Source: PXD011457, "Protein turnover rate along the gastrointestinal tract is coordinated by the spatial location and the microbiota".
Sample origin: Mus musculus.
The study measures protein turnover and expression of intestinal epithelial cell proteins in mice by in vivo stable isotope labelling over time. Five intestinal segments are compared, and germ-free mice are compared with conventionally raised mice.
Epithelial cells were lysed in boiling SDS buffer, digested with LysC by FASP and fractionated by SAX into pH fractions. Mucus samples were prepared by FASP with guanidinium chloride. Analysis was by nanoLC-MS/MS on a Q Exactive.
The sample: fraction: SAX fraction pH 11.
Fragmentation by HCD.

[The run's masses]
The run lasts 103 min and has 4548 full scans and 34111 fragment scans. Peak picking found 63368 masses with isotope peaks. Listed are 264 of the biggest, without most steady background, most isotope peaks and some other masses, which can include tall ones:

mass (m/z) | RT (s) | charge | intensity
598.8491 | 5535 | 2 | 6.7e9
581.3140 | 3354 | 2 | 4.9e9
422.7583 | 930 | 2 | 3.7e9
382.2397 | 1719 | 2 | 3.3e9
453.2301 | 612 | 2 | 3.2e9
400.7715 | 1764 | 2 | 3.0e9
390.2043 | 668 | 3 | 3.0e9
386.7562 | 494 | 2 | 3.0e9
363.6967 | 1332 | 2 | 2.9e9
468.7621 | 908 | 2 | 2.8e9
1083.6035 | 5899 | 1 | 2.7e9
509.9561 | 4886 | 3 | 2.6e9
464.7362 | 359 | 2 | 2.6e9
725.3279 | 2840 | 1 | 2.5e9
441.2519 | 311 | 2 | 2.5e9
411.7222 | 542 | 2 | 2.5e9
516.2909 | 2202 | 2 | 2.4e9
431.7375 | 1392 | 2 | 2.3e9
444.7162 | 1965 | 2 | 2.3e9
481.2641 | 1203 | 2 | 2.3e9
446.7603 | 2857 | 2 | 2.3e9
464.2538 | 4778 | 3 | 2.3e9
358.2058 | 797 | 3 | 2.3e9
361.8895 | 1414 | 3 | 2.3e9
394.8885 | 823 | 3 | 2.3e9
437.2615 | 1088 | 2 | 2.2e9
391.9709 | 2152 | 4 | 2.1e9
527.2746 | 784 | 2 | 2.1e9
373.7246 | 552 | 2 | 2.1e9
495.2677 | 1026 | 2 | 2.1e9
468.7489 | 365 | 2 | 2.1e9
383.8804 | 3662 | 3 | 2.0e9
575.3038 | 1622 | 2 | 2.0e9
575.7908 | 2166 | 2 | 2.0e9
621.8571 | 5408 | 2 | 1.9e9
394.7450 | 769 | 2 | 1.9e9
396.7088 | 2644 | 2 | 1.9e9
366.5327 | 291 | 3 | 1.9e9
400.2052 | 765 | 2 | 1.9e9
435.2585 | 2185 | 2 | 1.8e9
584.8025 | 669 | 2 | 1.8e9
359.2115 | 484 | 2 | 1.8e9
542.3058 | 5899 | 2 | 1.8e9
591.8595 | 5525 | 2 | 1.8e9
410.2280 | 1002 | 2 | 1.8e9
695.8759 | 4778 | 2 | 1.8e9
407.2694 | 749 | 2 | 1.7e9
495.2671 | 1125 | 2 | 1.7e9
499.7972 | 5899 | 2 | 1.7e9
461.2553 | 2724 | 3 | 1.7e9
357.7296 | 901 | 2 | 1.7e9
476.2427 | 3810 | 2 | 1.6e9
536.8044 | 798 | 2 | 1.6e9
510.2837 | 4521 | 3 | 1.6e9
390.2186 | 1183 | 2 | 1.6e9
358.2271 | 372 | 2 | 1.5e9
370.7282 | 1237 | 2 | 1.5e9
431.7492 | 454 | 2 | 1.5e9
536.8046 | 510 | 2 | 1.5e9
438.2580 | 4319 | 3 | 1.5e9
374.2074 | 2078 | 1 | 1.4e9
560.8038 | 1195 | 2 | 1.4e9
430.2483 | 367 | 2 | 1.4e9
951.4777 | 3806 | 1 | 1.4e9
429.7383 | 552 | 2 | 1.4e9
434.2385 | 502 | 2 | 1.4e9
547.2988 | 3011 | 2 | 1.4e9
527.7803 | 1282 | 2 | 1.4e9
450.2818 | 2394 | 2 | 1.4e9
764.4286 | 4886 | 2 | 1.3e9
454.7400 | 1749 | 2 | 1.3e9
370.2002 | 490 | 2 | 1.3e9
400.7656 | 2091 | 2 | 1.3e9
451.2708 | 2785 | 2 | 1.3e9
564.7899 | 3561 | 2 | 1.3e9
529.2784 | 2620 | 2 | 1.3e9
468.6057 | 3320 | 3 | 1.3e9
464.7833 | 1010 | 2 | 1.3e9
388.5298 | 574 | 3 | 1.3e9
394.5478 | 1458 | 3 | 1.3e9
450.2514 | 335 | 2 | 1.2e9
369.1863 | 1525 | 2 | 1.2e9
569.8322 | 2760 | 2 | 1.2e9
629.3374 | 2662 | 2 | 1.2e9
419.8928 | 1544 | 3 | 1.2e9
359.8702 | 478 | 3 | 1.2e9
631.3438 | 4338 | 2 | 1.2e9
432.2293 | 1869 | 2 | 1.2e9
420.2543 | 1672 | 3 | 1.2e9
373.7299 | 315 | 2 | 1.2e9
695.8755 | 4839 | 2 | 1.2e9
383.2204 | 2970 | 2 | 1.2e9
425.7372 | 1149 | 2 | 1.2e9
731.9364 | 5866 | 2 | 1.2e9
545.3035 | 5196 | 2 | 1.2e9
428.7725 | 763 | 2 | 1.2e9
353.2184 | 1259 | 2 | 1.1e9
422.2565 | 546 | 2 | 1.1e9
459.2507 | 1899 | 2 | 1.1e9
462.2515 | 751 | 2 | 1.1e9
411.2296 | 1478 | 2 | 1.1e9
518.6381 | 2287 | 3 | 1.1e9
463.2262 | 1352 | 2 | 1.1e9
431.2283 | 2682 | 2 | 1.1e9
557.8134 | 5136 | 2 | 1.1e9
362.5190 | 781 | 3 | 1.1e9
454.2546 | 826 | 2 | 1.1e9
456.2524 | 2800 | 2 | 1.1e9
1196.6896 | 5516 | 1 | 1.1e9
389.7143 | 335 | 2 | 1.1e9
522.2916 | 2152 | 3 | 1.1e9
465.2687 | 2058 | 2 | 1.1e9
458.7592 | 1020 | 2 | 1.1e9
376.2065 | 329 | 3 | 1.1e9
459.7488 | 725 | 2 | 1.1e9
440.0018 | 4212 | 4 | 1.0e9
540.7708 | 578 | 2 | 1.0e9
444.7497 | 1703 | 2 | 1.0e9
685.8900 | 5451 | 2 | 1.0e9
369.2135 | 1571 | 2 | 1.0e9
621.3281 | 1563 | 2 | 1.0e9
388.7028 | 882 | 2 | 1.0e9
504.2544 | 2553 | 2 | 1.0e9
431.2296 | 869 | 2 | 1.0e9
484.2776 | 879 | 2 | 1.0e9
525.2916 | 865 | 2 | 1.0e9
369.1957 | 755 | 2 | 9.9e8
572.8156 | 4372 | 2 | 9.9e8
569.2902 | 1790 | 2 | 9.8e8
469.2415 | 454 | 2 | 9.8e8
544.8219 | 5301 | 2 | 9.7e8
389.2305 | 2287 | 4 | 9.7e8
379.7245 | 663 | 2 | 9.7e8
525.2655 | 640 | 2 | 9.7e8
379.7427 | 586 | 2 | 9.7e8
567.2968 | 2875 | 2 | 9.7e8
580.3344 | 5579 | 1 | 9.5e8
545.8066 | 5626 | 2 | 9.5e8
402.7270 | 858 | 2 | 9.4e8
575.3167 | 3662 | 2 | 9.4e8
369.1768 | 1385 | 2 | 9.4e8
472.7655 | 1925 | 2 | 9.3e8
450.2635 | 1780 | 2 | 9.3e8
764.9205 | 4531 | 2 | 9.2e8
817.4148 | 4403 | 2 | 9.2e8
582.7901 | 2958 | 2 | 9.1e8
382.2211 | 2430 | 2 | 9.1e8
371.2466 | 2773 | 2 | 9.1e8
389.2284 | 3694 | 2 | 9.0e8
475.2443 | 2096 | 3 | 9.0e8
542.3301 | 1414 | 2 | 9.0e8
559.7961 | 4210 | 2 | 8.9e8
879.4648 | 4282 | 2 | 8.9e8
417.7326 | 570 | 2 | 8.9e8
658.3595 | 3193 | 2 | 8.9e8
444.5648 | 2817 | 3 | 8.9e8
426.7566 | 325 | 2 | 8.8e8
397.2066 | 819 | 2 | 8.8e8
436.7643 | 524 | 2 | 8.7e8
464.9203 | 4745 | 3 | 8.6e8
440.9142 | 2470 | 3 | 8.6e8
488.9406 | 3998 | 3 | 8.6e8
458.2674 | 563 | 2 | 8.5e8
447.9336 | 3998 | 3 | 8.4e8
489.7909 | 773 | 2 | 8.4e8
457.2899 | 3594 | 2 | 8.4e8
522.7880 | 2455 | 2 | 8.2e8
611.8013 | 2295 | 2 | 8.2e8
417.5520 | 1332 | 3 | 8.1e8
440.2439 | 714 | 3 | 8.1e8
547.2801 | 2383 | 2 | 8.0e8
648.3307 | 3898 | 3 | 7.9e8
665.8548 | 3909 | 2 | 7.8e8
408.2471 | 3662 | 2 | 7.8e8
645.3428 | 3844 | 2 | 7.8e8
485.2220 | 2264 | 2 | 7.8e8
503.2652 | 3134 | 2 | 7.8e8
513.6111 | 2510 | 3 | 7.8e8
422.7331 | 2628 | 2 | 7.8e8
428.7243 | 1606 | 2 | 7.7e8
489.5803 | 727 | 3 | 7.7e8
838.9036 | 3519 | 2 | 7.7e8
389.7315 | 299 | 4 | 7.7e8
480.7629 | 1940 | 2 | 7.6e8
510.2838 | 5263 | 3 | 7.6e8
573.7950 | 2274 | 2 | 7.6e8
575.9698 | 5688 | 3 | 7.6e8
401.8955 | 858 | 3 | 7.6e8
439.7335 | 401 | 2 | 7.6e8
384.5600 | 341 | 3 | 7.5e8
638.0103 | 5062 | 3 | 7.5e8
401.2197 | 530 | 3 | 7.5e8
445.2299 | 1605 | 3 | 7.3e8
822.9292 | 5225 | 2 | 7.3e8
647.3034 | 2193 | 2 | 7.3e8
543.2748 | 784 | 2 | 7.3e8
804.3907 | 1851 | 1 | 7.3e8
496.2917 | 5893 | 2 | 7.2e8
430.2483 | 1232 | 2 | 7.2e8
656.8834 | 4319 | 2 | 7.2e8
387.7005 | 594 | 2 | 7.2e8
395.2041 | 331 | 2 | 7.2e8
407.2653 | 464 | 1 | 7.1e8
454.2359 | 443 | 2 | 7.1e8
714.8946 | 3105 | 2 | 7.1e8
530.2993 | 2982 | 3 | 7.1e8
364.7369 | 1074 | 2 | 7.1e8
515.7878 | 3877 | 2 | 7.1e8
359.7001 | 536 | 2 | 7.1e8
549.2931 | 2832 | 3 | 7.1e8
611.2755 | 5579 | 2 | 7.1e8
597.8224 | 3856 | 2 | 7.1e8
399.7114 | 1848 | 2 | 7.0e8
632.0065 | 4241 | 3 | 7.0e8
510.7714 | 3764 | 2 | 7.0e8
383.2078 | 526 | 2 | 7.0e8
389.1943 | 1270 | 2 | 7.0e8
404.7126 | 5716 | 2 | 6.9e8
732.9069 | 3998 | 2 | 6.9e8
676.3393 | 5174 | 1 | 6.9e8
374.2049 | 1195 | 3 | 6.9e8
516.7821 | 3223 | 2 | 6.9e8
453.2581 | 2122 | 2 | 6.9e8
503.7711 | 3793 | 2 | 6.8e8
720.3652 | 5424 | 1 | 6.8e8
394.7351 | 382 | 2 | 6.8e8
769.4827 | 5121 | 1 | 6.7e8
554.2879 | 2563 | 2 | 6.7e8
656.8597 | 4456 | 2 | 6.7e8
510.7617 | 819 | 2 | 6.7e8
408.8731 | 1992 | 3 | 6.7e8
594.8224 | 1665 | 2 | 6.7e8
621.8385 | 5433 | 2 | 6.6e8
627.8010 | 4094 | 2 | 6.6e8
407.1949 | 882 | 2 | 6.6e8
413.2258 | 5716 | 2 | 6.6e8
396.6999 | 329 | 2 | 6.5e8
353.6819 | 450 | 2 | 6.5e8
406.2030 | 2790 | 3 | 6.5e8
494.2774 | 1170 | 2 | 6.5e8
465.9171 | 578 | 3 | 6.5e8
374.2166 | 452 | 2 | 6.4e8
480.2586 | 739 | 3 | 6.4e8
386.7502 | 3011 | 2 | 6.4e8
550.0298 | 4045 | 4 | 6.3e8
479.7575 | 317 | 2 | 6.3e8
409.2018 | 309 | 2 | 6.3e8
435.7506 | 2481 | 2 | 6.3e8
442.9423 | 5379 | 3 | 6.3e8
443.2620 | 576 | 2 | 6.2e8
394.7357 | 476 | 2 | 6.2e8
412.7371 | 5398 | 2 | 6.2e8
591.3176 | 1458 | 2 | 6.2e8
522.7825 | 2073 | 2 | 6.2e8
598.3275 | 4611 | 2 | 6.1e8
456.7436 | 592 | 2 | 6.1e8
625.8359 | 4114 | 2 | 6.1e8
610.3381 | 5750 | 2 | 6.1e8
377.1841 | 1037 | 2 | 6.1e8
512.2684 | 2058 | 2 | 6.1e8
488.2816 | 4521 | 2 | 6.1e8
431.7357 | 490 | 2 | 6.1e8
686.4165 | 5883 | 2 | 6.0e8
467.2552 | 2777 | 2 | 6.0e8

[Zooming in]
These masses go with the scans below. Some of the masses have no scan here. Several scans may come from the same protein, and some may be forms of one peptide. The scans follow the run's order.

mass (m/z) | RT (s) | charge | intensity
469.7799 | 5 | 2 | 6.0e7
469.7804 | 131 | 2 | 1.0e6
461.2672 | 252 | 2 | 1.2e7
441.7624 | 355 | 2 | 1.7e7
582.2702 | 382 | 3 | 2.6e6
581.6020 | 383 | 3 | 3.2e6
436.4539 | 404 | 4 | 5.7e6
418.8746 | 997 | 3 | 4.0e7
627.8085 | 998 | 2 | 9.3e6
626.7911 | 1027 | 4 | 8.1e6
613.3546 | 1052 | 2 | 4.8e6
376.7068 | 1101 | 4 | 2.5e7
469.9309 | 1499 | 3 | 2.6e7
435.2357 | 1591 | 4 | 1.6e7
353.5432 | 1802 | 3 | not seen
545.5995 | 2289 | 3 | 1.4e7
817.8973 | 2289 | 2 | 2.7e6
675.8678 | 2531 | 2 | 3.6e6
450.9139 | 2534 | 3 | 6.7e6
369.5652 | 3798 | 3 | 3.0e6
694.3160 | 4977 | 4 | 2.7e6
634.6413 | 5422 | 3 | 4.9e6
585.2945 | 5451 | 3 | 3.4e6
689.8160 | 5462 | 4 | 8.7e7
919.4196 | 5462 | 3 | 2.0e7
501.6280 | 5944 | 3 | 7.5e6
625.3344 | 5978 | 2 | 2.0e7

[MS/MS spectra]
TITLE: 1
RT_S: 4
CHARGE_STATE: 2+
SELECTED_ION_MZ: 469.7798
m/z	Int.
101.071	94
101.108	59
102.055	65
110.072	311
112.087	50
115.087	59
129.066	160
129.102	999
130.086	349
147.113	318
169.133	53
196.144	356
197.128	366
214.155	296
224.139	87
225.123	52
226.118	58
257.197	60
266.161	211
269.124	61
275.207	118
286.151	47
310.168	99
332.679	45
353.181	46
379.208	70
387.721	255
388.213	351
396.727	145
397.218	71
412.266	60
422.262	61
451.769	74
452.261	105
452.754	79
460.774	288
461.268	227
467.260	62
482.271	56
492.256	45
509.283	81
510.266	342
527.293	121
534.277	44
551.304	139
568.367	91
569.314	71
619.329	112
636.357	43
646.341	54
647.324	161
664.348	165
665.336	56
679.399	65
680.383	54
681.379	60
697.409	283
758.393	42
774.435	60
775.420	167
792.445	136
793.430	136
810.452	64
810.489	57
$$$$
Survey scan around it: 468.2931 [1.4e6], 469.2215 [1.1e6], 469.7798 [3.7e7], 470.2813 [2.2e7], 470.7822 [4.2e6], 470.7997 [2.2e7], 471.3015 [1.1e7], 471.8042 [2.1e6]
Peak labels:
147.113  y1 +K
275.207  y2 +K
412.266  y3 +H
568.367  y4 +R
697.409  y5 +E
810.489  y6 +I
527.293  b4
664.348  b5 +H
332.679  b5++
792.445  b6 +K
396.727  b6++
129.102  y1-H2O
130.086  y1-NH3
257.197  y2-H2O
679.399  y5-H2O
680.383  y5-NH3
224.139  b2-H2O
225.123  b2-NH3
353.181  b3-H2O
509.283  b4-H2O
510.266  b4-NH3
646.341  b5-H2O
647.324  b5-NH3
774.435  b6-H2O
775.420  b6-NH3
387.721  b6-H2O++
388.213  b6-NH3++
101.071  a1
214.155  a2
636.357  a5
460.774  parent-H2O++
461.268  parent-NH3++
266.161  HK internal
286.151  ER internal
422.262  RHK internal
551.304  ERHK internal
101.108  immonium K
102.055  immonium E
110.072  immonium H
112.087  immonium R-NH3
Best candidate: QIERHKK (50%) or QLERHKK (50%)
Mass alone cannot separate the I and L versions.
Source protein: ATPase inhibitor, mitochondrial (Atp5if1, O35143) (or a close relative)

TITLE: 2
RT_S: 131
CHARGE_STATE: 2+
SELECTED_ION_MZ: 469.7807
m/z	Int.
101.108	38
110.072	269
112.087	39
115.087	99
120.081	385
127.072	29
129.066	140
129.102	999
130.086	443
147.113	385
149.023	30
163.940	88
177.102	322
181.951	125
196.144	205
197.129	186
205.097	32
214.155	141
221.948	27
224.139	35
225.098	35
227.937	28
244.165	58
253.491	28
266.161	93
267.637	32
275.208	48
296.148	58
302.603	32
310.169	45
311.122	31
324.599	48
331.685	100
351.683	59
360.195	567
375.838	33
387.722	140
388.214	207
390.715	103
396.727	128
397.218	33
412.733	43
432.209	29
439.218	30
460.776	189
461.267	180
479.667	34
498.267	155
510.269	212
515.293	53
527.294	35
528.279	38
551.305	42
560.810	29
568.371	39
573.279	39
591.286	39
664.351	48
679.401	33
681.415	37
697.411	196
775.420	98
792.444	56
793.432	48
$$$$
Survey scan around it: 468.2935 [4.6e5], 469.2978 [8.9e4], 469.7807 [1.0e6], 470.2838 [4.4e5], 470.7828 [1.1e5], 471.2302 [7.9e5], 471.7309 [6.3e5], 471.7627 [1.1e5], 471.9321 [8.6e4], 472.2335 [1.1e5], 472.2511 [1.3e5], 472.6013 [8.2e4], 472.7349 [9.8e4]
Peak labels:
147.113  y1 +K
275.208  y2 +K
568.371  y4 +RH
697.411  y5 +E
527.294  b4
664.351  b5 +H
792.444  b6 +K
396.727  b6++
129.102  y1-H2O
130.086  y1-NH3
679.401  y5-H2O
224.139  b2-H2O
510.269  b4-NH3
775.420  b6-NH3
387.722  b6-H2O++
388.214  b6-NH3++
214.155  a2
460.776  parent-H2O++
461.267  parent-NH3++
551.305  ERHK internal
101.108  immonium K
110.072  immonium H
112.087  immonium R-NH3
Best candidate: QIERHKK (50%) or QLERHKK (50%)
Mass alone cannot separate the I and L versions.
Source protein: ATPase inhibitor, mitochondrial (Atp5if1, O35143) (or a close relative)

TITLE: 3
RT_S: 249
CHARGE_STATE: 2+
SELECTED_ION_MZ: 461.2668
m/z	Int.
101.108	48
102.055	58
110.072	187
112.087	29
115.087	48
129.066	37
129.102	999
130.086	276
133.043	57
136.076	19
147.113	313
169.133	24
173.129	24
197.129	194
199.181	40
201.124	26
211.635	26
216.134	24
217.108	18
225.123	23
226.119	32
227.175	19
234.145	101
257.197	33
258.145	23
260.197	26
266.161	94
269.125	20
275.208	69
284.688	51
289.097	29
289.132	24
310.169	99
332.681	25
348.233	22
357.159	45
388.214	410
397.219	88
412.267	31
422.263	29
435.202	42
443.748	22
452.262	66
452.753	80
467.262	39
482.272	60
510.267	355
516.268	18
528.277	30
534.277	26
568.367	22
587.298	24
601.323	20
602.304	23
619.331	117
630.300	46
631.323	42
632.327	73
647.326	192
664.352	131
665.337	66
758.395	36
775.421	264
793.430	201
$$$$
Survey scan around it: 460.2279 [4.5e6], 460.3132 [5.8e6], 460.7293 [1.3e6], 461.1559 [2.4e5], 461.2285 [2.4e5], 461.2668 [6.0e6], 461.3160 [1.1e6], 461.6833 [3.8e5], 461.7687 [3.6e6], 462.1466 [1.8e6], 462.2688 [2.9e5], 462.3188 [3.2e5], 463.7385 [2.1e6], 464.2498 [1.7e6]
Peak labels:
147.113  y1 +K
275.208  y2 +K
412.267  y3 +H
568.367  y4 +R
284.688  y4++
225.123  b2 +[Gln->pyro-Glu]-QI
510.267  b4 +ER
647.326  b5 +H
775.421  b6 +K
388.214  b6++
129.102  y1-H2O
130.086  y1-NH3
257.197  y2-H2O
630.300  b5-NH3
758.395  b6-NH3
197.129  a2
482.272  a4
619.331  a5
452.262  parent-H2O++
452.753  parent-NH3++
266.161  HK internal
422.263  RHK internal
101.108  immonium K
102.055  immonium E
110.072  immonium H
112.087  immonium R-NH3
Best candidate: [Gln->pyro-Glu]-QIERHKK (45%) or [Gln->pyro-Glu]-QLERHKK (45%)
Mass alone cannot separate the I and L versions.
Source protein: ATPase inhibitor, mitochondrial (Atp5if1, O35143) (or a close relative)

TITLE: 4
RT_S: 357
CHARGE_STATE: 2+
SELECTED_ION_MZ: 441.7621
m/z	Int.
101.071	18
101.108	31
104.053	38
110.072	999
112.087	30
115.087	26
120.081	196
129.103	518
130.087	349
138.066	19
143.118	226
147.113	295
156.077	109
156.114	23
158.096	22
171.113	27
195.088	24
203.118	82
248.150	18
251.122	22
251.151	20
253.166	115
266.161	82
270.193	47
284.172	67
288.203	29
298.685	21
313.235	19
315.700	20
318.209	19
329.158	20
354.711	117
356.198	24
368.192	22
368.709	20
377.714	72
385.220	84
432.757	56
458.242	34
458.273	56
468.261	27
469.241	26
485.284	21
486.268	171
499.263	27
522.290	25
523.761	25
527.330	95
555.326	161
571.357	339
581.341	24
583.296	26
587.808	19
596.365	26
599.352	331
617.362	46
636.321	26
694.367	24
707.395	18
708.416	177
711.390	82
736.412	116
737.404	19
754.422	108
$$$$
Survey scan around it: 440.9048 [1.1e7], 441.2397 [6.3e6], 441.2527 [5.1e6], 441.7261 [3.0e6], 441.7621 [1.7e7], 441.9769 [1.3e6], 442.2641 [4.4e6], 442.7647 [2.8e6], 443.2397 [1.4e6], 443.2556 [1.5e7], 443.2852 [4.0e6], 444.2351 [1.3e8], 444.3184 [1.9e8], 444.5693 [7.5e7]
Peak labels:
147.113  y1 +K
284.172  y2 +H
270.193  b2 +LR
385.220  b3 +D
486.268  b4 +T
599.352  b5 +L
736.412  b6 +H
368.709  b6++
129.103  y1-H2O
130.087  y1-NH3
266.161  y2-H2O
253.166  b2-NH3
368.192  b3-NH3
468.261  b4-H2O
469.241  b4-NH3
581.341  b5-H2O
458.273  a4
571.357  a5
708.416  a6
432.757  parent-H2O++
251.151  LH internal
101.108  immonium K
110.072  immonium H
112.087  immonium R-NH3
Best candidate: LRDTLHK (99%)
Source protein: Immunity-related GTPase family M protein 1 (Irgm1, Q60766)

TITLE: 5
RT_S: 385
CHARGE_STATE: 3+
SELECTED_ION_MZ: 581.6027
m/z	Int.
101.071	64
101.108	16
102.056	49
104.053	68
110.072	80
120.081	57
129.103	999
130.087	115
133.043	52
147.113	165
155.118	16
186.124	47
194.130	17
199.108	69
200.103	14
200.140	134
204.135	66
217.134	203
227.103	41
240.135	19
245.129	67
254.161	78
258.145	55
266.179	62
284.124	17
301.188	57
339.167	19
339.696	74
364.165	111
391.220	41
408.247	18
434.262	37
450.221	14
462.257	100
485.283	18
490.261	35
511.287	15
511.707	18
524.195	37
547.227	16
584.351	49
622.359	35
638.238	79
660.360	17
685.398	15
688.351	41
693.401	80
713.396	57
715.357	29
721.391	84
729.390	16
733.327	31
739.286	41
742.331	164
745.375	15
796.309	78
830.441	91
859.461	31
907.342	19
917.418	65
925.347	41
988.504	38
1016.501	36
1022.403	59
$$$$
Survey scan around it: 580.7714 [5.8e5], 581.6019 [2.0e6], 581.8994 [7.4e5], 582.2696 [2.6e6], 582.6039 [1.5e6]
Peak labels:
147.113  y1 +K
204.135  y2 +G
364.165  y3 +C[Carbamidomethyl]
524.195  y4 +C[Carbamidomethyl]
638.238  y6 +GG
739.286  y7 +T
796.309  y8 +G
925.347  y9 +E
1022.403  y10 +P
511.707  y10++
547.227  y11++ +A
742.331  y14++ +PRH
721.391  b6
129.103  y1-H2O
130.087  y1-NH3
186.124  y2-H2O
907.342  y9-H2O
733.327  y14-H2O++
693.401  a6
284.124  PEG internal
391.220  PRH internal
462.257  PRHA internal
688.351  PRHAPE internal
101.108  immonium K
102.056  immonium E
104.053  immonium M
110.072  immonium H
133.043  immonium C(cam)
Best candidate: MKPRHAPEGTGGC[Carbamidomethyl]C[Carbamidomethyl]GK (99%)
Source protein: Arsenite methyltransferase (As3mt, Q91WU5)

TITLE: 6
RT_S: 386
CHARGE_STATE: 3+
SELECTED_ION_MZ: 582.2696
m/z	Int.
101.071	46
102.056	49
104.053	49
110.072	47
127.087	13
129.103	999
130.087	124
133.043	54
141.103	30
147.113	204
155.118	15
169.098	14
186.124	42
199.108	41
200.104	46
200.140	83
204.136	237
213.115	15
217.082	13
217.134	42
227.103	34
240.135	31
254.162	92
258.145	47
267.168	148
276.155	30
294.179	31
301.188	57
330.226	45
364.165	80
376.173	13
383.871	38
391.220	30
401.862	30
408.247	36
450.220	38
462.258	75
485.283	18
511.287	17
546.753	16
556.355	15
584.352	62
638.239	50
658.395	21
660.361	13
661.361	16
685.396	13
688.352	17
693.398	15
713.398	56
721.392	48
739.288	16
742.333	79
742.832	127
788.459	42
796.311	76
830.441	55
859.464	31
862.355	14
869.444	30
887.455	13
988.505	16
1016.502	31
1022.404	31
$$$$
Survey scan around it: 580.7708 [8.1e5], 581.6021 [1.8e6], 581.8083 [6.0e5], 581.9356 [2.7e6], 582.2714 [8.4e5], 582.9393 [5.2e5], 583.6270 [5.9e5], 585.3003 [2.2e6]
Peak labels:
147.113  y1 +K
204.136  y2 +G
364.165  y3 +C[Carbamidomethyl]
638.239  y6 +GGC[Carbamidomethyl]
739.288  y7 +T
796.311  y8 +G
1022.404  y10 +PE
742.333  y14++
721.392  b6
129.103  y1-H2O
130.087  y1-NH3
186.124  y2-H2O
693.398  a6
391.220  PRH internal
462.258  PRHA internal
688.352  PRHAPE internal
102.056  immonium E
104.053  immonium M
110.072  immonium H
133.043  immonium C(cam)
742.832  y14++ isotope
Best candidate: MKPRHAPEGTGGC[Carbamidomethyl]C[Carbamidomethyl]GK via the M+2 peak (99%)
Source protein: Arsenite methyltransferase (As3mt, Q91WU5)

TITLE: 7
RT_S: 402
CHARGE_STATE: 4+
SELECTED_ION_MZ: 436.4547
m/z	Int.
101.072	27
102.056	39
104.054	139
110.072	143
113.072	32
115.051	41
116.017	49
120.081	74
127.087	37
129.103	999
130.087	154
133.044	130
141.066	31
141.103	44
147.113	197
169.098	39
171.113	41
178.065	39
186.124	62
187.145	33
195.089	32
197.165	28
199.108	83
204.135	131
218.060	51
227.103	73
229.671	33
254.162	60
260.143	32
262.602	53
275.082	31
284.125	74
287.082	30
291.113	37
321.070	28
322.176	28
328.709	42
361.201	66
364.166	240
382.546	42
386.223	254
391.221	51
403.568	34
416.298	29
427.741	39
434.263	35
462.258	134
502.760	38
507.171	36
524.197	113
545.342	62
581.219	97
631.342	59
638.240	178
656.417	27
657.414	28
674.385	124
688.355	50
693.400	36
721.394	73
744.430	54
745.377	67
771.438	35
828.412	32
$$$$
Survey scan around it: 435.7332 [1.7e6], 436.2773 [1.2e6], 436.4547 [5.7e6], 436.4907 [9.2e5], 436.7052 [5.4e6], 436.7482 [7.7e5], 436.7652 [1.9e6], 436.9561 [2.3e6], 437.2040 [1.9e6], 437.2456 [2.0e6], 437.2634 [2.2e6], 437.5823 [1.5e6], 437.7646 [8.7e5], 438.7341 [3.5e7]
The same neutral mass as scan 5, in a different charge state and at about the same time. Shared peaks include that scan's b6, y1, y2, y3, y4 and y6.
Peak labels:
147.113  y1 +K
204.135  y2 +G
364.166  y3 +C[Carbamidomethyl]
524.197  y4 +C[Carbamidomethyl]
262.602  y4++
581.219  y5 +G
291.113  y5++
638.240  y6 +G
260.143  b2 +MK
721.394  b6
361.201  b6++
502.760  b9++ +PEG
129.103  y1-H2O
130.087  y1-NH3
186.124  y2-H2O
507.171  y4-NH3
693.400  a6
275.082  GGC[Carbamidomethyl] internal
284.125  PEG internal
391.221  PRH internal
462.258  PRHA internal
688.355  PRHAPE internal
102.056  immonium E
104.054  immonium M
110.072  immonium H
133.044  immonium C(cam)
Best candidate: MKPRHAPEGTGGC[Carbamidomethyl]C[Carbamidomethyl]GK (99%)
Source protein: Arsenite methyltransferase (As3mt, Q91WU5)

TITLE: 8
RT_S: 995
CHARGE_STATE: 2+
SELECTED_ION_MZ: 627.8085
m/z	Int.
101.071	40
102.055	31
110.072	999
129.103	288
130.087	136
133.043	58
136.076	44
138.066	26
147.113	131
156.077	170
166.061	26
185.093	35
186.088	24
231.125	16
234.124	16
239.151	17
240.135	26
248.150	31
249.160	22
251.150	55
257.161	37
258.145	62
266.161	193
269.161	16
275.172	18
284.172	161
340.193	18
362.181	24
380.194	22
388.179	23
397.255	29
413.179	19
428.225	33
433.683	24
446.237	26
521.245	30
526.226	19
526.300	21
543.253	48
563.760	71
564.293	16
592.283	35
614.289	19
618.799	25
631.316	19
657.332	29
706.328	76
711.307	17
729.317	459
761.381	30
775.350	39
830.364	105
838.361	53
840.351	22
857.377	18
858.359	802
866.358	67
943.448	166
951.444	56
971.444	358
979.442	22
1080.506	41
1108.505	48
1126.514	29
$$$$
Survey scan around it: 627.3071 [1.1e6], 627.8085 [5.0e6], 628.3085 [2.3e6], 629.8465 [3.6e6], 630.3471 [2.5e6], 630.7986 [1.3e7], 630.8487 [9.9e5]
Peak labels:
147.113  y1 +K
284.172  y2 +H
397.255  y3 +I
526.300  y4 +E
185.093  b2 +[Acetyl]-AA
428.225  b4 +SR
543.253  b5 +D
614.289  b6 +A
729.317  b7 +D
858.359  b8 +E
971.444  b9 +I
1108.505  b10 +H
129.103  y1-H2O
130.087  y1-NH3
266.161  y2-H2O
526.226  b5-NH3
711.307  b7-H2O
840.351  b8-H2O
830.364  a8
943.448  a9
1080.506  a10
618.799  parent-H2O++
251.150  IH internal
362.181  EIH-H2O internal
380.194  EIH internal
102.055  immonium E
110.072  immonium H
Best candidate: [Acetyl]-AASRDADEIHK (99%)
Source protein: Arsenite methyltransferase (As3mt, Q91WU5)

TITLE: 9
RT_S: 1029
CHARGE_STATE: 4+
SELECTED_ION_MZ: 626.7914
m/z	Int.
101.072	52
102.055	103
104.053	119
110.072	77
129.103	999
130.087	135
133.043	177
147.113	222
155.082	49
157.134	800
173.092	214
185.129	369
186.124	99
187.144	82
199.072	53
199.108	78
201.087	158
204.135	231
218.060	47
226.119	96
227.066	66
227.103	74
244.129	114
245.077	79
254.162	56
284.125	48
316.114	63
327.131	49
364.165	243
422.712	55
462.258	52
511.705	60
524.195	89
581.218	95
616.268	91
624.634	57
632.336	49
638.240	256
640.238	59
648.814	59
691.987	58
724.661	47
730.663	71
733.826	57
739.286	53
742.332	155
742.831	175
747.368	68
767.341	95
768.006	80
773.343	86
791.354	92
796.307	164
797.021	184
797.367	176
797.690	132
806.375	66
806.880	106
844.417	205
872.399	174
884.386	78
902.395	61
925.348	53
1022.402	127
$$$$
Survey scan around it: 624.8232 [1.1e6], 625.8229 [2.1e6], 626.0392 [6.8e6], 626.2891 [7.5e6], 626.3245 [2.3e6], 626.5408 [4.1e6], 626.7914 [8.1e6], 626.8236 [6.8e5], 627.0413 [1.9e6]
Peak labels:
147.113  y1 +K
204.135  y2 +G
364.165  y3 +C[Carbamidomethyl]
524.195  y4 +C[Carbamidomethyl]
581.218  y5 +G
638.240  y6 +G
739.286  y7 +T
796.307  y8 +G
925.348  y9 +E
1022.402  y10 +P
511.705  y10++
742.332  y14++
806.375  y15++ +K
185.129  b2 +LA
129.103  y1-H2O
130.087  y1-NH3
186.124  y2-H2O
797.367  y15-H2O++
844.417  b15-H2O++
157.134  a2
173.092  AE-CO internal
199.108  PE-CO internal
201.087  AE internal
218.060  GC[Carbamidomethyl] internal
227.066  ED-H2O internal
227.103  PE internal
244.129  DK internal
245.077  ED internal
254.162  PR internal
284.125  PEG internal
316.114  AED internal
462.258  PRHA internal
102.055  immonium E
104.053  immonium M
110.072  immonium H
133.043  immonium C(cam)
742.831  y14++ isotope
806.880  y15++ isotope
Best candidate: LAEDSDKMKPRHAPEGTGGC[Carbamidomethyl]C[Carbamidomethyl]GK via the M+3 peak (99%)
Source protein: Arsenite methyltransferase (As3mt, Q91WU5)

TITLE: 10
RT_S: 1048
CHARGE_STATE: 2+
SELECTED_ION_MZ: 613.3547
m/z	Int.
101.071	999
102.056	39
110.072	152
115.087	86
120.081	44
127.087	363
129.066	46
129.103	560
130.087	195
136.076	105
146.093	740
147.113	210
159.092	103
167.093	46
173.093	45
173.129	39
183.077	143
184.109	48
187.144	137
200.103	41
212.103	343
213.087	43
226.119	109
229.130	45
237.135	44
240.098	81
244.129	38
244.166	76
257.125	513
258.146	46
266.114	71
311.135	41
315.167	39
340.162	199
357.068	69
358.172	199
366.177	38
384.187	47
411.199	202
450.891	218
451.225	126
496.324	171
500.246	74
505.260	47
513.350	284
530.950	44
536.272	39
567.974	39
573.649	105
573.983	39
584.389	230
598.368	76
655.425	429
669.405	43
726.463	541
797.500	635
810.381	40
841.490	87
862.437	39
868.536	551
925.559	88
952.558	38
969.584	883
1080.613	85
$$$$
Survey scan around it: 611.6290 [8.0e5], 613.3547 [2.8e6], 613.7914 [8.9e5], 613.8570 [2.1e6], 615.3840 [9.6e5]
Peak labels:
147.113  y1 +K
513.350  y4 +PRI
584.389  y5 +A
655.425  y6 +A
726.463  y7 +A
797.500  y8 +A
868.536  y9 +A
969.584  y10 +T
129.066  b2 +GA
257.125  b3 +Q
358.172  b4 +T
500.246  b6 +AA
129.103  y1-H2O
130.087  y1-NH3
496.324  y4-NH3
952.558  y10-NH3
1080.613  y11-NH3
240.098  b3-NH3
340.162  b4-H2O
411.199  b5-H2O
101.071  a2
229.130  a3
173.093  TA internal
200.103  AQ internal
226.119  TAA-H2O internal
244.129  TAA internal
315.167  TAAA internal
Best candidate: GAQTAAAAAPRIK (99%)
Source protein: Succinate dehydrogenase [ubiquinone] iron-sulfur subunit, mitochondrial (Sdhb, Q9CQA3)

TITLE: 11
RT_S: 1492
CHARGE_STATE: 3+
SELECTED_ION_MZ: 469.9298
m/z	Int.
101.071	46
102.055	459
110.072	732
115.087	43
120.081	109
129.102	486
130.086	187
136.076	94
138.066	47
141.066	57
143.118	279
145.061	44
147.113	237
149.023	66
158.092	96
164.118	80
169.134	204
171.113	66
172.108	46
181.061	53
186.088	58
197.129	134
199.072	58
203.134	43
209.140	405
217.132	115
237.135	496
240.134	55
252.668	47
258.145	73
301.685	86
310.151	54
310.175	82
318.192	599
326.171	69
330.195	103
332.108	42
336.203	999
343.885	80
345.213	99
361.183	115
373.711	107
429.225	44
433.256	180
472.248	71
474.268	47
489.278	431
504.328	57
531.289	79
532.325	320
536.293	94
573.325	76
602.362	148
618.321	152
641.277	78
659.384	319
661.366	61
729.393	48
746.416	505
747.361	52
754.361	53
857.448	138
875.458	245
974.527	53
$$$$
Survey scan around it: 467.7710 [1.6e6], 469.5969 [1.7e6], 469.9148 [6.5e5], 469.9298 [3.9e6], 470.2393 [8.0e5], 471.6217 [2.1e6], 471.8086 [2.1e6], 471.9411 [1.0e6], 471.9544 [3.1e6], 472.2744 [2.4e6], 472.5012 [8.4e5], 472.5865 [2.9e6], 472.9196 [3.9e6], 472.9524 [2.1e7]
Peak labels:
147.113  y1 +K
489.278  y4 +GRE
602.362  y5 +L
301.685  y5++
659.384  y6 +G
330.195  y6++
746.416  y7 +S
373.711  y7++
875.458  y8 +E
974.527  y9 +V
536.293  y10++ +P
237.135  b2 +HV
336.203  b3 +V
433.256  b4 +P
217.132  b4++
532.325  b5 +V
661.366  b6 +E
129.102  y1-H2O
130.086  y1-NH3
258.145  y2-H2O
472.248  y4-NH3
729.393  y7-NH3
857.448  y8-H2O
429.225  y8-H2O++
318.192  b3-H2O
209.140  a2
504.328  a5
143.118  GL-CO internal
145.061  SG internal
169.134  VP-CO internal
171.113  GL internal
197.129  VP internal
326.171  PVE internal
102.055  immonium E
110.072  immonium H
Best candidate: HVVPVESGLGREK via the M+1 peak (99%)
Source protein: Apoptotic protease-activating factor 1 (Apaf1, O88879)

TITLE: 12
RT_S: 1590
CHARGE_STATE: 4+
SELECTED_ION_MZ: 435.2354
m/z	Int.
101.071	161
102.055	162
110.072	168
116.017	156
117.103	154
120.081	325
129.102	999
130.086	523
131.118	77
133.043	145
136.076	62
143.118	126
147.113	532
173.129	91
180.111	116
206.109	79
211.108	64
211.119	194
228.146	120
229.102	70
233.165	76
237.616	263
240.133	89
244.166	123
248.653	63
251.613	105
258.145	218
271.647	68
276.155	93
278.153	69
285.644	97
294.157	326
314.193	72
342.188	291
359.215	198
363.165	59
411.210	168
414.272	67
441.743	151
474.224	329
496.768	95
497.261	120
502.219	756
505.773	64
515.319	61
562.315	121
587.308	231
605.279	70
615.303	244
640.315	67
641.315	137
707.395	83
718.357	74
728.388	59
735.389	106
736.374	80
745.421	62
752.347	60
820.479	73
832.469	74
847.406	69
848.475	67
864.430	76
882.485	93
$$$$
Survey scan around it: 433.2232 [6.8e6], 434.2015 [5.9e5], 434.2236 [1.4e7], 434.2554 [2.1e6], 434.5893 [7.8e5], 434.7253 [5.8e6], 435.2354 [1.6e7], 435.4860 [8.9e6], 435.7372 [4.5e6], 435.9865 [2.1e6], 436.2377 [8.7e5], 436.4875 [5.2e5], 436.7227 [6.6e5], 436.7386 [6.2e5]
Peak labels:
147.113  y1 +K
276.155  y2 +E
745.421  y6
882.485  y7 +H
441.743  y7++
505.773  y8++ +Q
562.315  y9++ +L
228.146  b2 +AR
342.188  b3 +N
502.219  b4 +C[Carbamidomethyl]
251.613  b4++
615.303  b5 +L
728.388  b6 +L
497.261  b8++ +QH
129.102  y1-H2O
130.086  y1-NH3
258.145  y2-H2O
496.768  y8-H2O++
211.119  b2-NH3
314.193  a3
474.224  a4
587.308  a5
101.071  immonium Q
102.055  immonium E
110.072  immonium H
133.043  immonium C(cam)
Best candidate: ARNC[Carbamidomethyl]LLQHREALEK (99%)
Source protein: Apoptotic protease-activating factor 1 (Apaf1, O88879)

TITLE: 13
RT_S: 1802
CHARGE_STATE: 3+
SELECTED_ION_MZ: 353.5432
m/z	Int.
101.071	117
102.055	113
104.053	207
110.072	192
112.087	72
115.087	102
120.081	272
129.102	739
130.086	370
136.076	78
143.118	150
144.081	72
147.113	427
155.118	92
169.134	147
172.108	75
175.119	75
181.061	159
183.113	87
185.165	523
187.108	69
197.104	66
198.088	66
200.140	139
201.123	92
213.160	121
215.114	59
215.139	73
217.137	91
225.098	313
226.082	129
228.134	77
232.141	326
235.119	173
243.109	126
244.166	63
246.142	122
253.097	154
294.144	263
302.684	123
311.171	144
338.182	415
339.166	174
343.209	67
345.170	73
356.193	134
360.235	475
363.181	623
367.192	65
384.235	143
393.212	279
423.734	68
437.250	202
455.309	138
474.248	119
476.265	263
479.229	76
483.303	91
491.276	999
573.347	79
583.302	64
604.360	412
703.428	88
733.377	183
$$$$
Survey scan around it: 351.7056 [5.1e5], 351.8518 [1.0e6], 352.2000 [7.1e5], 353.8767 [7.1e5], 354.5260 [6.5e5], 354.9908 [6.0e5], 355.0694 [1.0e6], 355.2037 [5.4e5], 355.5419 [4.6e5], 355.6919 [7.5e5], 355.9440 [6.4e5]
Peak labels:
147.113  y1 +K
360.235  y3 +GR
491.276  y4 +M
246.142  y4++
604.360  y5 +I
302.684  y5++
703.428  y6 +V
243.109  b2 +QN
356.193  b3 +L
129.102  y1-H2O
130.086  y1-NH3
343.209  y3-NH3
172.108  y3-NH3++
474.248  y4-NH3
225.098  b2-H2O
226.082  b2-NH3
338.182  b3-H2O
339.166  b3-NH3
437.250  b4-H2O
101.071  a1
215.114  a2
185.165  LV-CO internal
200.140  NL-CO internal
213.160  LV internal
228.134  NL internal
345.170  MGR internal
104.053  immonium M
112.087  immonium R-NH3
Best candidate: QNLVIMGRK (99%)
Source protein: Dihydrofolate reductase (Dhfr, P00375)

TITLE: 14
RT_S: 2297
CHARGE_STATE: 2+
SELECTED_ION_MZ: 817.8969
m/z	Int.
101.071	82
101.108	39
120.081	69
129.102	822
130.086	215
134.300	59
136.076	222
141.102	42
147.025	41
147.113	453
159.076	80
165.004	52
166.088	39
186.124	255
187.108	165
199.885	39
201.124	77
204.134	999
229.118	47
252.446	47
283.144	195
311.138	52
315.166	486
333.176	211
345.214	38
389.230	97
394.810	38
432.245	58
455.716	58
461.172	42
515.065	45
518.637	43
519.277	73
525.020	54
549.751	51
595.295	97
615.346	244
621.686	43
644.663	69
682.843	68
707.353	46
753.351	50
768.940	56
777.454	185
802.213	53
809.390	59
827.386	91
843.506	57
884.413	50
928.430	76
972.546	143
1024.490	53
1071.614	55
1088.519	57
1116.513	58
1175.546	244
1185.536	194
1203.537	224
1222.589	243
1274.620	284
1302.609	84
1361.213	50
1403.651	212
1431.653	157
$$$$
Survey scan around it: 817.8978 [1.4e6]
Peak labels:
147.113  y1 +K
204.134  y2 +G
333.176  y3 +E
432.245  y4 +V
519.277  y5 +S
707.353  y7 +TS
311.138  b2 +YF
595.295  b4 +QR
827.386  b6 +MT
928.430  b7 +T
1116.513  b9 +TS
1203.537  b10 +S
1302.609  b11 +V
1431.653  b12 +E
129.102  y1-H2O
130.086  y1-NH3
186.124  y2-H2O
187.108  y2-NH3
315.166  y3-H2O
455.716  b7-H2O++
549.751  b9-H2O++
1185.536  b10-H2O
283.144  a2
1088.519  a9
1175.546  a10
1274.620  a11
1403.651  a12
809.390  parent-NH3++
201.124  VE-CO internal
229.118  VE internal
101.071  immonium Q
101.108  immonium K
120.081  immonium F
136.076  immonium Y
Best candidate: YFQRMTTTSSVEGK (99%)
Source protein: Dihydrofolate reductase (Dhfr, P00375)

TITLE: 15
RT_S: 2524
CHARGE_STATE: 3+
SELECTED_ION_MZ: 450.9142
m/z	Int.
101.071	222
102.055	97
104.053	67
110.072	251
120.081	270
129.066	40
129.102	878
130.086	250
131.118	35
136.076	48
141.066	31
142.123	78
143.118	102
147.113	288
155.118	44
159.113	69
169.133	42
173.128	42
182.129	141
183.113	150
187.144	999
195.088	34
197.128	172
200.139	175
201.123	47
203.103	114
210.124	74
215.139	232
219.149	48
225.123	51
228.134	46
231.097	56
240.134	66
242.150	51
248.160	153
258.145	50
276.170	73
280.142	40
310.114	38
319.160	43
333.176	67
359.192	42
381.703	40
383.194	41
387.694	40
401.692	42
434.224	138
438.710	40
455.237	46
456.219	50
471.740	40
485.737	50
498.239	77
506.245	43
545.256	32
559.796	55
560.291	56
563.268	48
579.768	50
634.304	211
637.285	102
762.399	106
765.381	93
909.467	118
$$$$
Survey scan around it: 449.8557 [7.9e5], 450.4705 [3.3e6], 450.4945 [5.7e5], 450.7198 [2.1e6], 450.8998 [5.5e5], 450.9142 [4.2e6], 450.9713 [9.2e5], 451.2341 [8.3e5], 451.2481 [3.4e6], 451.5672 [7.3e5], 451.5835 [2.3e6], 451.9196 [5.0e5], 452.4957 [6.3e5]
Peak labels:
147.113  y1 +K
333.176  y3 +GE
434.224  y4 +T
563.268  y5 +E
634.304  y6 +A
762.399  y7 +K
381.703  y7++
909.467  y8 +F
455.237  y8++
215.139  b2 +TL
129.102  y1-H2O
130.086  y1-NH3
258.145  y2-H2O
545.256  y5-H2O
559.796  y10-H2O++
560.291  y10-NH3++
197.128  b2-H2O
187.144  a2
200.139  KA internal
203.103  ET-CO internal
228.134  QV internal
231.097  ET internal
242.150  LQ internal
276.170  FK internal
101.071  immonium Q
102.055  immonium E
120.081  immonium F
Best candidate: TLQVFKAETGEK (99%)
Source protein: Apoptotic protease-activating factor 1 (Apaf1, O88879)

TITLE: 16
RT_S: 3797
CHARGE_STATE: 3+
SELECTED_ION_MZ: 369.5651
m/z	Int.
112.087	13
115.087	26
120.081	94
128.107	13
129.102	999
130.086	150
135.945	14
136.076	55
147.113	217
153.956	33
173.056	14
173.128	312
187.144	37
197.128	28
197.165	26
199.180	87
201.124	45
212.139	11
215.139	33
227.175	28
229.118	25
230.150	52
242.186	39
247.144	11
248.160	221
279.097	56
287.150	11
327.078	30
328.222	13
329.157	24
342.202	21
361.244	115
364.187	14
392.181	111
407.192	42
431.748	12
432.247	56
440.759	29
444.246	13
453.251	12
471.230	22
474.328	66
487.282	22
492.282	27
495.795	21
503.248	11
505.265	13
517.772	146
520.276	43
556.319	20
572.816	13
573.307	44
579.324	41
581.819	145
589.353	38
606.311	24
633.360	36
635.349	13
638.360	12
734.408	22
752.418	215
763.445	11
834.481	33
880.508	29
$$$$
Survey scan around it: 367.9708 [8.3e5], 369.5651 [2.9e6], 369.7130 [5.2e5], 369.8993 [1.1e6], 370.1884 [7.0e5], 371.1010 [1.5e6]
Peak labels:
147.113  y1 +K
248.160  y2 +T
361.244  y3 +L
474.328  y4 +I
589.353  y5 +D
752.418  y6 +Y
880.508  y7 +K
440.759  y7++
227.175  b2 +IL
633.360  b5 +KYD
129.102  y1-H2O
130.086  y1-NH3
230.150  y2-H2O
734.408  y6-H2O
432.247  y7-NH3++
199.180  a2
328.222  ILT internal
342.202  DIL internal
392.181  YDI internal
407.192  KYD internal
505.265  YDIL internal
520.276  LKYD internal
136.076  immonium Y
Best candidate: ILKYDILTK (99%)
Source protein: Beta,beta-carotene 15,15'-dioxygenase (Bco1, Q9JJS6)

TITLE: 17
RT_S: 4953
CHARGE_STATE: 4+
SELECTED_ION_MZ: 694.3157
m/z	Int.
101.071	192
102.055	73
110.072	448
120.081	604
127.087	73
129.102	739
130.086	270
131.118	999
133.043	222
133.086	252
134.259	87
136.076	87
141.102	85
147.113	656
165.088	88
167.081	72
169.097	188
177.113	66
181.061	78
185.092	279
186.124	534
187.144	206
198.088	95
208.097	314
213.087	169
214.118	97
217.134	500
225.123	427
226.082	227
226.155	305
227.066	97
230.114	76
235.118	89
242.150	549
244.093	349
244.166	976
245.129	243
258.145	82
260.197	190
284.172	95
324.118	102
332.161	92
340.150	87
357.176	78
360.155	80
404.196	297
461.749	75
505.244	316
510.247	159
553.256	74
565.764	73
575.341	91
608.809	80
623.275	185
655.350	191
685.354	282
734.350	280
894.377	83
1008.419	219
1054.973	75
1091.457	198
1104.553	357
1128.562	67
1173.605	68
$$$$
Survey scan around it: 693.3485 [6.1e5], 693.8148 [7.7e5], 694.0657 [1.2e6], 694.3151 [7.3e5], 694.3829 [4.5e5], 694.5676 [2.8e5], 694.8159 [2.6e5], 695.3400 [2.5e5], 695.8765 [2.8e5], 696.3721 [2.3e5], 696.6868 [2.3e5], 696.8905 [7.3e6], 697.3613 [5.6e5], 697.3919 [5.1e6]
Peak labels:
147.113  y1 +K
244.166  y2 +P
404.196  y3 +C[Carbamidomethyl]
505.244  y4 +T
734.350  y6 +TQ
894.377  y7 +C[Carbamidomethyl]
1008.419  y8 +N
242.150  b2 +LQ
357.176  b3 +D
129.102  y1-H2O
130.086  y1-NH3
226.155  y2-H2O
1091.457  y9-CH4SO
225.123  b2-NH3
340.150  b3-NH3
332.161  PFS internal
360.155  DPF internal
101.071  immonium Q
110.072  immonium H
120.081  immonium F
133.043  immonium C(cam)
136.076  immonium Y
Best candidate: LQDPFSVYRC[Carbamidomethyl]HTIM[Oxidation]NC[Carbamidomethyl]TQTC[Carbamidomethyl]PK via the M+2 peak (90%)
Source protein: Succinate dehydrogenase [ubiquinone] iron-sulfur subunit, mitochondrial (Sdhb, Q9CQA3)

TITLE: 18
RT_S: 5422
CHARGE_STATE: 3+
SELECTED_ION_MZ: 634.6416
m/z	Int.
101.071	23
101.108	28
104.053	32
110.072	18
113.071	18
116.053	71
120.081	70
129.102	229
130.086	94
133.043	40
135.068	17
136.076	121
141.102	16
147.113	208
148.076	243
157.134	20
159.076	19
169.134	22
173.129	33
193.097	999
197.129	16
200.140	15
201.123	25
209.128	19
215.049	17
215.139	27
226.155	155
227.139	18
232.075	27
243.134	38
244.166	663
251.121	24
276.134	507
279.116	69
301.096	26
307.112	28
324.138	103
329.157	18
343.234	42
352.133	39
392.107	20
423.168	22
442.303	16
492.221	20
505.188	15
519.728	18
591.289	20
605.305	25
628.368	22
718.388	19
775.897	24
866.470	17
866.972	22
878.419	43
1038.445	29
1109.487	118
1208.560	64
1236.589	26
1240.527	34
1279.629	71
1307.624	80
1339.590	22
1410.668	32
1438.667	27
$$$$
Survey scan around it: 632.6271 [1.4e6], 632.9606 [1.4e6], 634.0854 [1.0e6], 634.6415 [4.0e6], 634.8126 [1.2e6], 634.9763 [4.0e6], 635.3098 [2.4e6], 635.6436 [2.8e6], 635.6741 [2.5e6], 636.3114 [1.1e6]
Peak labels:
147.113  y1 +K
244.166  y2 +P
343.234  y3 +V
442.303  y4 +V
775.897  y13++
352.133  b2 +[Carbamidomethyl]-YM
423.168  b3 +A
129.102  y1-H2O
130.086  y1-NH3
226.155  y2-H2O
227.139  y2-NH3
193.097  a1
324.138  a2
169.134  VP-CO internal
197.129  VP internal
232.075  AC[Carbamidomethyl] internal
329.157  RGD internal
392.107  AC[Carbamidomethyl]C[Carbamidomethyl] internal
492.221  YRGD internal
505.188  AC[Carbamidomethyl]C[Carbamidomethyl]L internal
101.108  immonium K
104.053  immonium M
133.043  immonium C(cam)
136.076  immonium Y
Best candidate: [Carbamidomethyl]-YMAC[Carbamidomethyl]C[Carbamidomethyl]LLYRGDVVPK (40%)
Source protein: Tubulin alpha-1A chain (Tuba1a, P68369) (or a close relative), if the peptide is right

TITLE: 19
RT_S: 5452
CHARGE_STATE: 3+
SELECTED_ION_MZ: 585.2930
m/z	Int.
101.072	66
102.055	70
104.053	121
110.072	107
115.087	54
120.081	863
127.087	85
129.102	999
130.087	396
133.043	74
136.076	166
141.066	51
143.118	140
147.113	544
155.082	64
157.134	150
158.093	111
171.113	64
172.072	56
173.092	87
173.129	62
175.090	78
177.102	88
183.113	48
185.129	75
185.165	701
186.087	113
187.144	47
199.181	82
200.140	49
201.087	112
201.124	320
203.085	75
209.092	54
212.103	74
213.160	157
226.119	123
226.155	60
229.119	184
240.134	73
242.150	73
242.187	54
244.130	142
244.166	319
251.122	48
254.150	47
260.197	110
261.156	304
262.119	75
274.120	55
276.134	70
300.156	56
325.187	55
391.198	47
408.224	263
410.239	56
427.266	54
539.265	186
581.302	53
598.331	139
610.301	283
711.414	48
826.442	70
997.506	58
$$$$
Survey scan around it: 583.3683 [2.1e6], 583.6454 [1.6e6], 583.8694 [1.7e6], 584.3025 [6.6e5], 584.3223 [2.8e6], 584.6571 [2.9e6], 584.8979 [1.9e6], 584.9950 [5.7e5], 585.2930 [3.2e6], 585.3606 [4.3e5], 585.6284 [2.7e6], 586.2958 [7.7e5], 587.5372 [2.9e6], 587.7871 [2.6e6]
Peak labels:
147.113  y1 +K
261.156  y2 +N
408.224  y3 +F
539.265  y4 +M
610.301  y5 +A
242.187  b2 +KL
427.266  b4 +GQ
598.331  b6 +NG
711.414  b7 +L
826.442  b8 +D
997.506  b10 +NG
129.102  y1-H2O
130.087  y1-NH3
244.130  y2-NH3
391.198  y3-NH3
410.239  b4-NH3
581.302  b6-NH3
276.134  GFA internal
101.072  immonium Q
104.053  immonium M
120.081  immonium F
Best candidate: KLGQNGLDNGFAMFNK (99%)
Source protein: Peroxisomal acyl-coenzyme A oxidase 3 (Acox3, Q9EPL9)

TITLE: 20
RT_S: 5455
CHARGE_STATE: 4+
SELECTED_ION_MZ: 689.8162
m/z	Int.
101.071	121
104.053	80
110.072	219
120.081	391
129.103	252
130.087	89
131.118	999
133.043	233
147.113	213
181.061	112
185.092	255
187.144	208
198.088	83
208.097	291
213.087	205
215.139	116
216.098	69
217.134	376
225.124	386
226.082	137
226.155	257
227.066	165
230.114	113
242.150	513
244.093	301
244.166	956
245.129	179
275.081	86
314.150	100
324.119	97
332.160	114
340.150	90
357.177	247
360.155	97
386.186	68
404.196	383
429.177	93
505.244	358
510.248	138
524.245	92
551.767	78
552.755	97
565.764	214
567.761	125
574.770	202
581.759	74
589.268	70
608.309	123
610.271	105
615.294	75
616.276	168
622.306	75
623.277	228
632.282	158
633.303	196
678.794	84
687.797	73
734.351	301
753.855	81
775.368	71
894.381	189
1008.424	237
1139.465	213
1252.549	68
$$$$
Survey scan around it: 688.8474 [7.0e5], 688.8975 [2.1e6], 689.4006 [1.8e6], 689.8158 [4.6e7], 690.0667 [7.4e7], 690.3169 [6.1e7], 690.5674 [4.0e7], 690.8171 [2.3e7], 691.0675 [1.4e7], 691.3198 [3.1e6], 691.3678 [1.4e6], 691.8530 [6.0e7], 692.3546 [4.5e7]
Peak labels:
147.113  y1 +K
244.166  y2 +P
404.196  y3 +C[Carbamidomethyl]
505.244  y4 +T
633.303  y5 +Q
734.351  y6 +T
894.381  y7 +C[Carbamidomethyl]
1008.424  y8 +N
1139.465  y9 +M
1252.549  y10 +I
242.150  b2 +LQ
357.177  b3 +D
129.103  y1-H2O
130.087  y1-NH3
226.155  y2-H2O
386.186  y3-H2O
615.294  y5-H2O
616.276  y5-NH3
225.124  b2-NH3
340.150  b3-NH3
185.092  DP-CO internal
187.144  TI-CO internal
213.087  DP internal
215.139  TI internal
216.098  QD-CO internal
217.134  PF-CO internal
230.114  TQ internal
244.093  QD internal
245.129  PF internal
275.081  NC[Carbamidomethyl] internal
314.150  PFS-H2O internal
332.160  PFS internal
360.155  DPF internal
101.071  immonium Q
104.053  immonium M
110.072  immonium H
120.081  immonium F
133.043  immonium C(cam)
Best candidate: LQDPFSVYRC[Carbamidomethyl]HTIMNC[Carbamidomethyl]TQTC[Carbamidomethyl]PK (99%)
Source protein: Succinate dehydrogenase [ubiquinone] iron-sulfur subunit, mitochondrial (Sdhb, Q9CQA3)

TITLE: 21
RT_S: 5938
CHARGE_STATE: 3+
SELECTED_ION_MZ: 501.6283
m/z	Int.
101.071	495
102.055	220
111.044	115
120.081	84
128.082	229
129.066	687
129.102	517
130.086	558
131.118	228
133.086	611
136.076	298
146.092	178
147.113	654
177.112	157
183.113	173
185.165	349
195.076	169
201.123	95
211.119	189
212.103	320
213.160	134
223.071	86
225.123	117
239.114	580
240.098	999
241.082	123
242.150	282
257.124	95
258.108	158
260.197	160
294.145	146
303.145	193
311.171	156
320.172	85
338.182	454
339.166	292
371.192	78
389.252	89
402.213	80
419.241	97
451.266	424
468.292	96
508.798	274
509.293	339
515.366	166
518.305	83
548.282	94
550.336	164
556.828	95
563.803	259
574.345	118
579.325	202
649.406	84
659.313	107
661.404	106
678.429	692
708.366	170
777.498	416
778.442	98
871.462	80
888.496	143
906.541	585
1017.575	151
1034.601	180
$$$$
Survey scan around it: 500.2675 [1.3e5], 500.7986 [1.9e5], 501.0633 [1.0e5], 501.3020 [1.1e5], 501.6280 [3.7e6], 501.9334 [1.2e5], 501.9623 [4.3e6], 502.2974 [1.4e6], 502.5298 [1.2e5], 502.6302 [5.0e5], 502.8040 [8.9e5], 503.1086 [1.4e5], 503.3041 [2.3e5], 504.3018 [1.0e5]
Peak labels:
147.113  y1 +K
260.197  y2 +L
515.366  y4 +RV
678.429  y5 +Y
777.498  y6 +V
389.252  y6++
906.541  y7 +E
1034.601  y8 +Q
574.345  y9++ +L
257.124  b2 +QQ
129.102  y1-H2O
130.086  y1-NH3
661.404  y5-NH3
1017.575  y8-NH3
508.798  y8-H2O++
509.293  y8-NH3++
239.114  b2-H2O
240.098  b2-NH3
338.182  b3-H2O
339.166  b3-NH3
451.266  b4-H2O
579.325  b5-H2O
708.366  b6-H2O
563.803  b9-H2O++
101.071  a1
185.165  VL-CO internal
213.160  VL internal
242.150  LQ internal
258.108  QE internal
320.172  YR internal
371.192  LQE internal
419.241  VYR internal
518.305  VYRV internal
548.282  EVYR internal
102.055  immonium E
136.076  immonium Y
Best candidate: QQVLQEVYRVLK (99%)
Source protein: Arsenite methyltransferase (As3mt, Q91WU5)

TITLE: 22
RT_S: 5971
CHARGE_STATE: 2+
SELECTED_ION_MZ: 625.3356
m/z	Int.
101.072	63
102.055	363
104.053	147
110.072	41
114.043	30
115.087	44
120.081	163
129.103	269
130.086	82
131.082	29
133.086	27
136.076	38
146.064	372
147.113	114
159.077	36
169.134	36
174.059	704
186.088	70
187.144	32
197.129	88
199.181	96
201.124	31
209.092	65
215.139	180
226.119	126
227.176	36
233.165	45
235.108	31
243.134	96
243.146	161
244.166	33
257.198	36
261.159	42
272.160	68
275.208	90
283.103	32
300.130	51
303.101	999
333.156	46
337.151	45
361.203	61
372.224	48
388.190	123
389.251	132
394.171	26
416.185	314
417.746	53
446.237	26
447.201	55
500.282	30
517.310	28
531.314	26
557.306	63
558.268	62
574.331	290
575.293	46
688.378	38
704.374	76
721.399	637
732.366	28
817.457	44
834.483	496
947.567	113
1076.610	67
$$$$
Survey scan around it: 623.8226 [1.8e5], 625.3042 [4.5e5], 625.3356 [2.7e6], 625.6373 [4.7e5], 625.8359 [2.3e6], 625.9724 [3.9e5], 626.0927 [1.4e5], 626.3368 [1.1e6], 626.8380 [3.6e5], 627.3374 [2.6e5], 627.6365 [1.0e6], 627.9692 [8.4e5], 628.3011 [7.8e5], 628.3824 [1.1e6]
Peak labels:
147.113  y1 +K
275.208  y2 +K
389.251  y3 +N
517.310  y4 +Q
574.331  y5 +G
721.399  y6 +F
361.203  y6++
834.483  y7 +I
417.746  y7++
947.567  y8 +I
1076.610  y9 +E
174.059  b1 +[Acetyl]-M
303.101  b2 +E
416.185  b3 +I
129.103  y1-H2O
130.086  y1-NH3
257.198  y2-H2O
372.224  y3-NH3
500.282  y4-NH3
557.306  y5-NH3
704.374  y6-NH3
817.457  y7-NH3
146.064  a1
388.190  a3
186.088  GQ internal
199.181  II-CO internal
215.139  EI-CO internal
227.176  II internal
233.165  IF-CO internal
243.134  EI internal
243.146  NK internal
261.159  IF internal
300.130  GQN internal
333.156  FGQ internal
446.237  IFGQ internal
447.201  FGQN internal
101.072  immonium Q
102.055  immonium E
104.053  immonium M
120.081  immonium F
Best candidate: [Acetyl]-MEIIFGQNKK (99%)
Source protein: Beta,beta-carotene 15,15'-dioxygenase (Bco1, Q9JJS6)

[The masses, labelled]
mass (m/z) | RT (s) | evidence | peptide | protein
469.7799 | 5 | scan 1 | QIERHKK (I or L uncertain) | Atp5if1 (or a close relative)
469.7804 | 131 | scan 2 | QIERHKK (I or L uncertain) | Atp5if1 (or a close relative)
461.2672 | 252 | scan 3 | [Gln->pyro-Glu]-QIERHKK (I or L uncertain) | Atp5if1 (or a close relative)
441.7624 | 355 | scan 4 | LRDTLHK | Irgm1
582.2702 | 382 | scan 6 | MKPRHAPEGTGGC[Carbamidomethyl]C[Carbamidomethyl]GK via the M+2 peak | As3mt
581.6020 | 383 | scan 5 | MKPRHAPEGTGGC[Carbamidomethyl]C[Carbamidomethyl]GK | As3mt
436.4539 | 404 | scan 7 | MKPRHAPEGTGGC[Carbamidomethyl]C[Carbamidomethyl]GK | As3mt
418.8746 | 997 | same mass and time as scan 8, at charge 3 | [Acetyl]-AASRDADEIHK | As3mt
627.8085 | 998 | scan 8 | [Acetyl]-AASRDADEIHK | As3mt
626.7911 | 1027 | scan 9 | LAEDSDKMKPRHAPEGTGGC[Carbamidomethyl]C[Carbamidomethyl]GK via the M+3 peak | As3mt
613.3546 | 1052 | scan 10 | GAQTAAAAAPRIK | Sdhb
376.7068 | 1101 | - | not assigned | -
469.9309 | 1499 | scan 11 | HVVPVESGLGREK via the M+1 peak | Apaf1
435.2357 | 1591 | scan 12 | ARNC[Carbamidomethyl]LLQHREALEK | Apaf1
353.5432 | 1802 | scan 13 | QNLVIMGRK | Dhfr
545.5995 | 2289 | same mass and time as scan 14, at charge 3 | YFQRMTTTSSVEGK | Dhfr
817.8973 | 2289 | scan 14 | YFQRMTTTSSVEGK | Dhfr
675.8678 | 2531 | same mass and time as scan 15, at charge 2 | TLQVFKAETGEK | Apaf1
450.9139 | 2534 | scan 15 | TLQVFKAETGEK | Apaf1
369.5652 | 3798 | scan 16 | ILKYDILTK | Bco1
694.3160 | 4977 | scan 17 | LQDPFSVYRC[Carbamidomethyl]HTIM[Oxidation]NC[Carbamidomethyl]TQTC[Carbamidomethyl]PK via the M+2 peak | Sdhb
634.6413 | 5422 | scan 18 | [Carbamidomethyl]-YMAC[Carbamidomethyl]C[Carbamidomethyl]LLYRGDVVPK (only a guess) | Tuba1a (or a close relative), if the peptide is right
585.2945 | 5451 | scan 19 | KLGQNGLDNGFAMFNK | Acox3
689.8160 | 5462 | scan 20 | LQDPFSVYRC[Carbamidomethyl]HTIMNC[Carbamidomethyl]TQTC[Carbamidomethyl]PK | Sdhb
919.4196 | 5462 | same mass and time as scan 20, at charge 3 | LQDPFSVYRC[Carbamidomethyl]HTIMNC[Carbamidomethyl]TQTC[Carbamidomethyl]PK | Sdhb
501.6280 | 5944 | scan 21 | QQVLQEVYRVLK | As3mt
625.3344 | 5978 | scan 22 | [Acetyl]-MEIIFGQNKK | Bco1

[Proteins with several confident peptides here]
- Scans 5, 6, 7, 8, 9 and 21: 4 peptides of Arsenite methyltransferase (As3mt, Q91WU5). These scans cover residues 2-12, 166-177 and 350-372 of its 376 residues.
- Scans 10, 17 and 20: 2 peptides of Succinate dehydrogenase [ubiquinone] iron-sulfur subunit, mitochondrial (Sdhb, Q9CQA3). These scans cover residues 30-42 and 236-257 of its 282 residues.
- Scans 11, 12 and 15: 3 peptides of Apoptotic protease-activating factor 1 (Apaf1, O88879). These scans cover residues 5-18, 278-290 and 638-649 of its 1249 residues.
- Scans 13 and 14: 2 peptides of Dihydrofolate reductase (Dhfr, P00375). These scans cover residues 34-56 of its 187 residues.
- Scans 16 and 22: 2 peptides of Beta,beta-carotene 15,15'-dioxygenase (Bco1, Q9JJS6). These scans cover residues 1-10 and 435-443 of its 566 residues.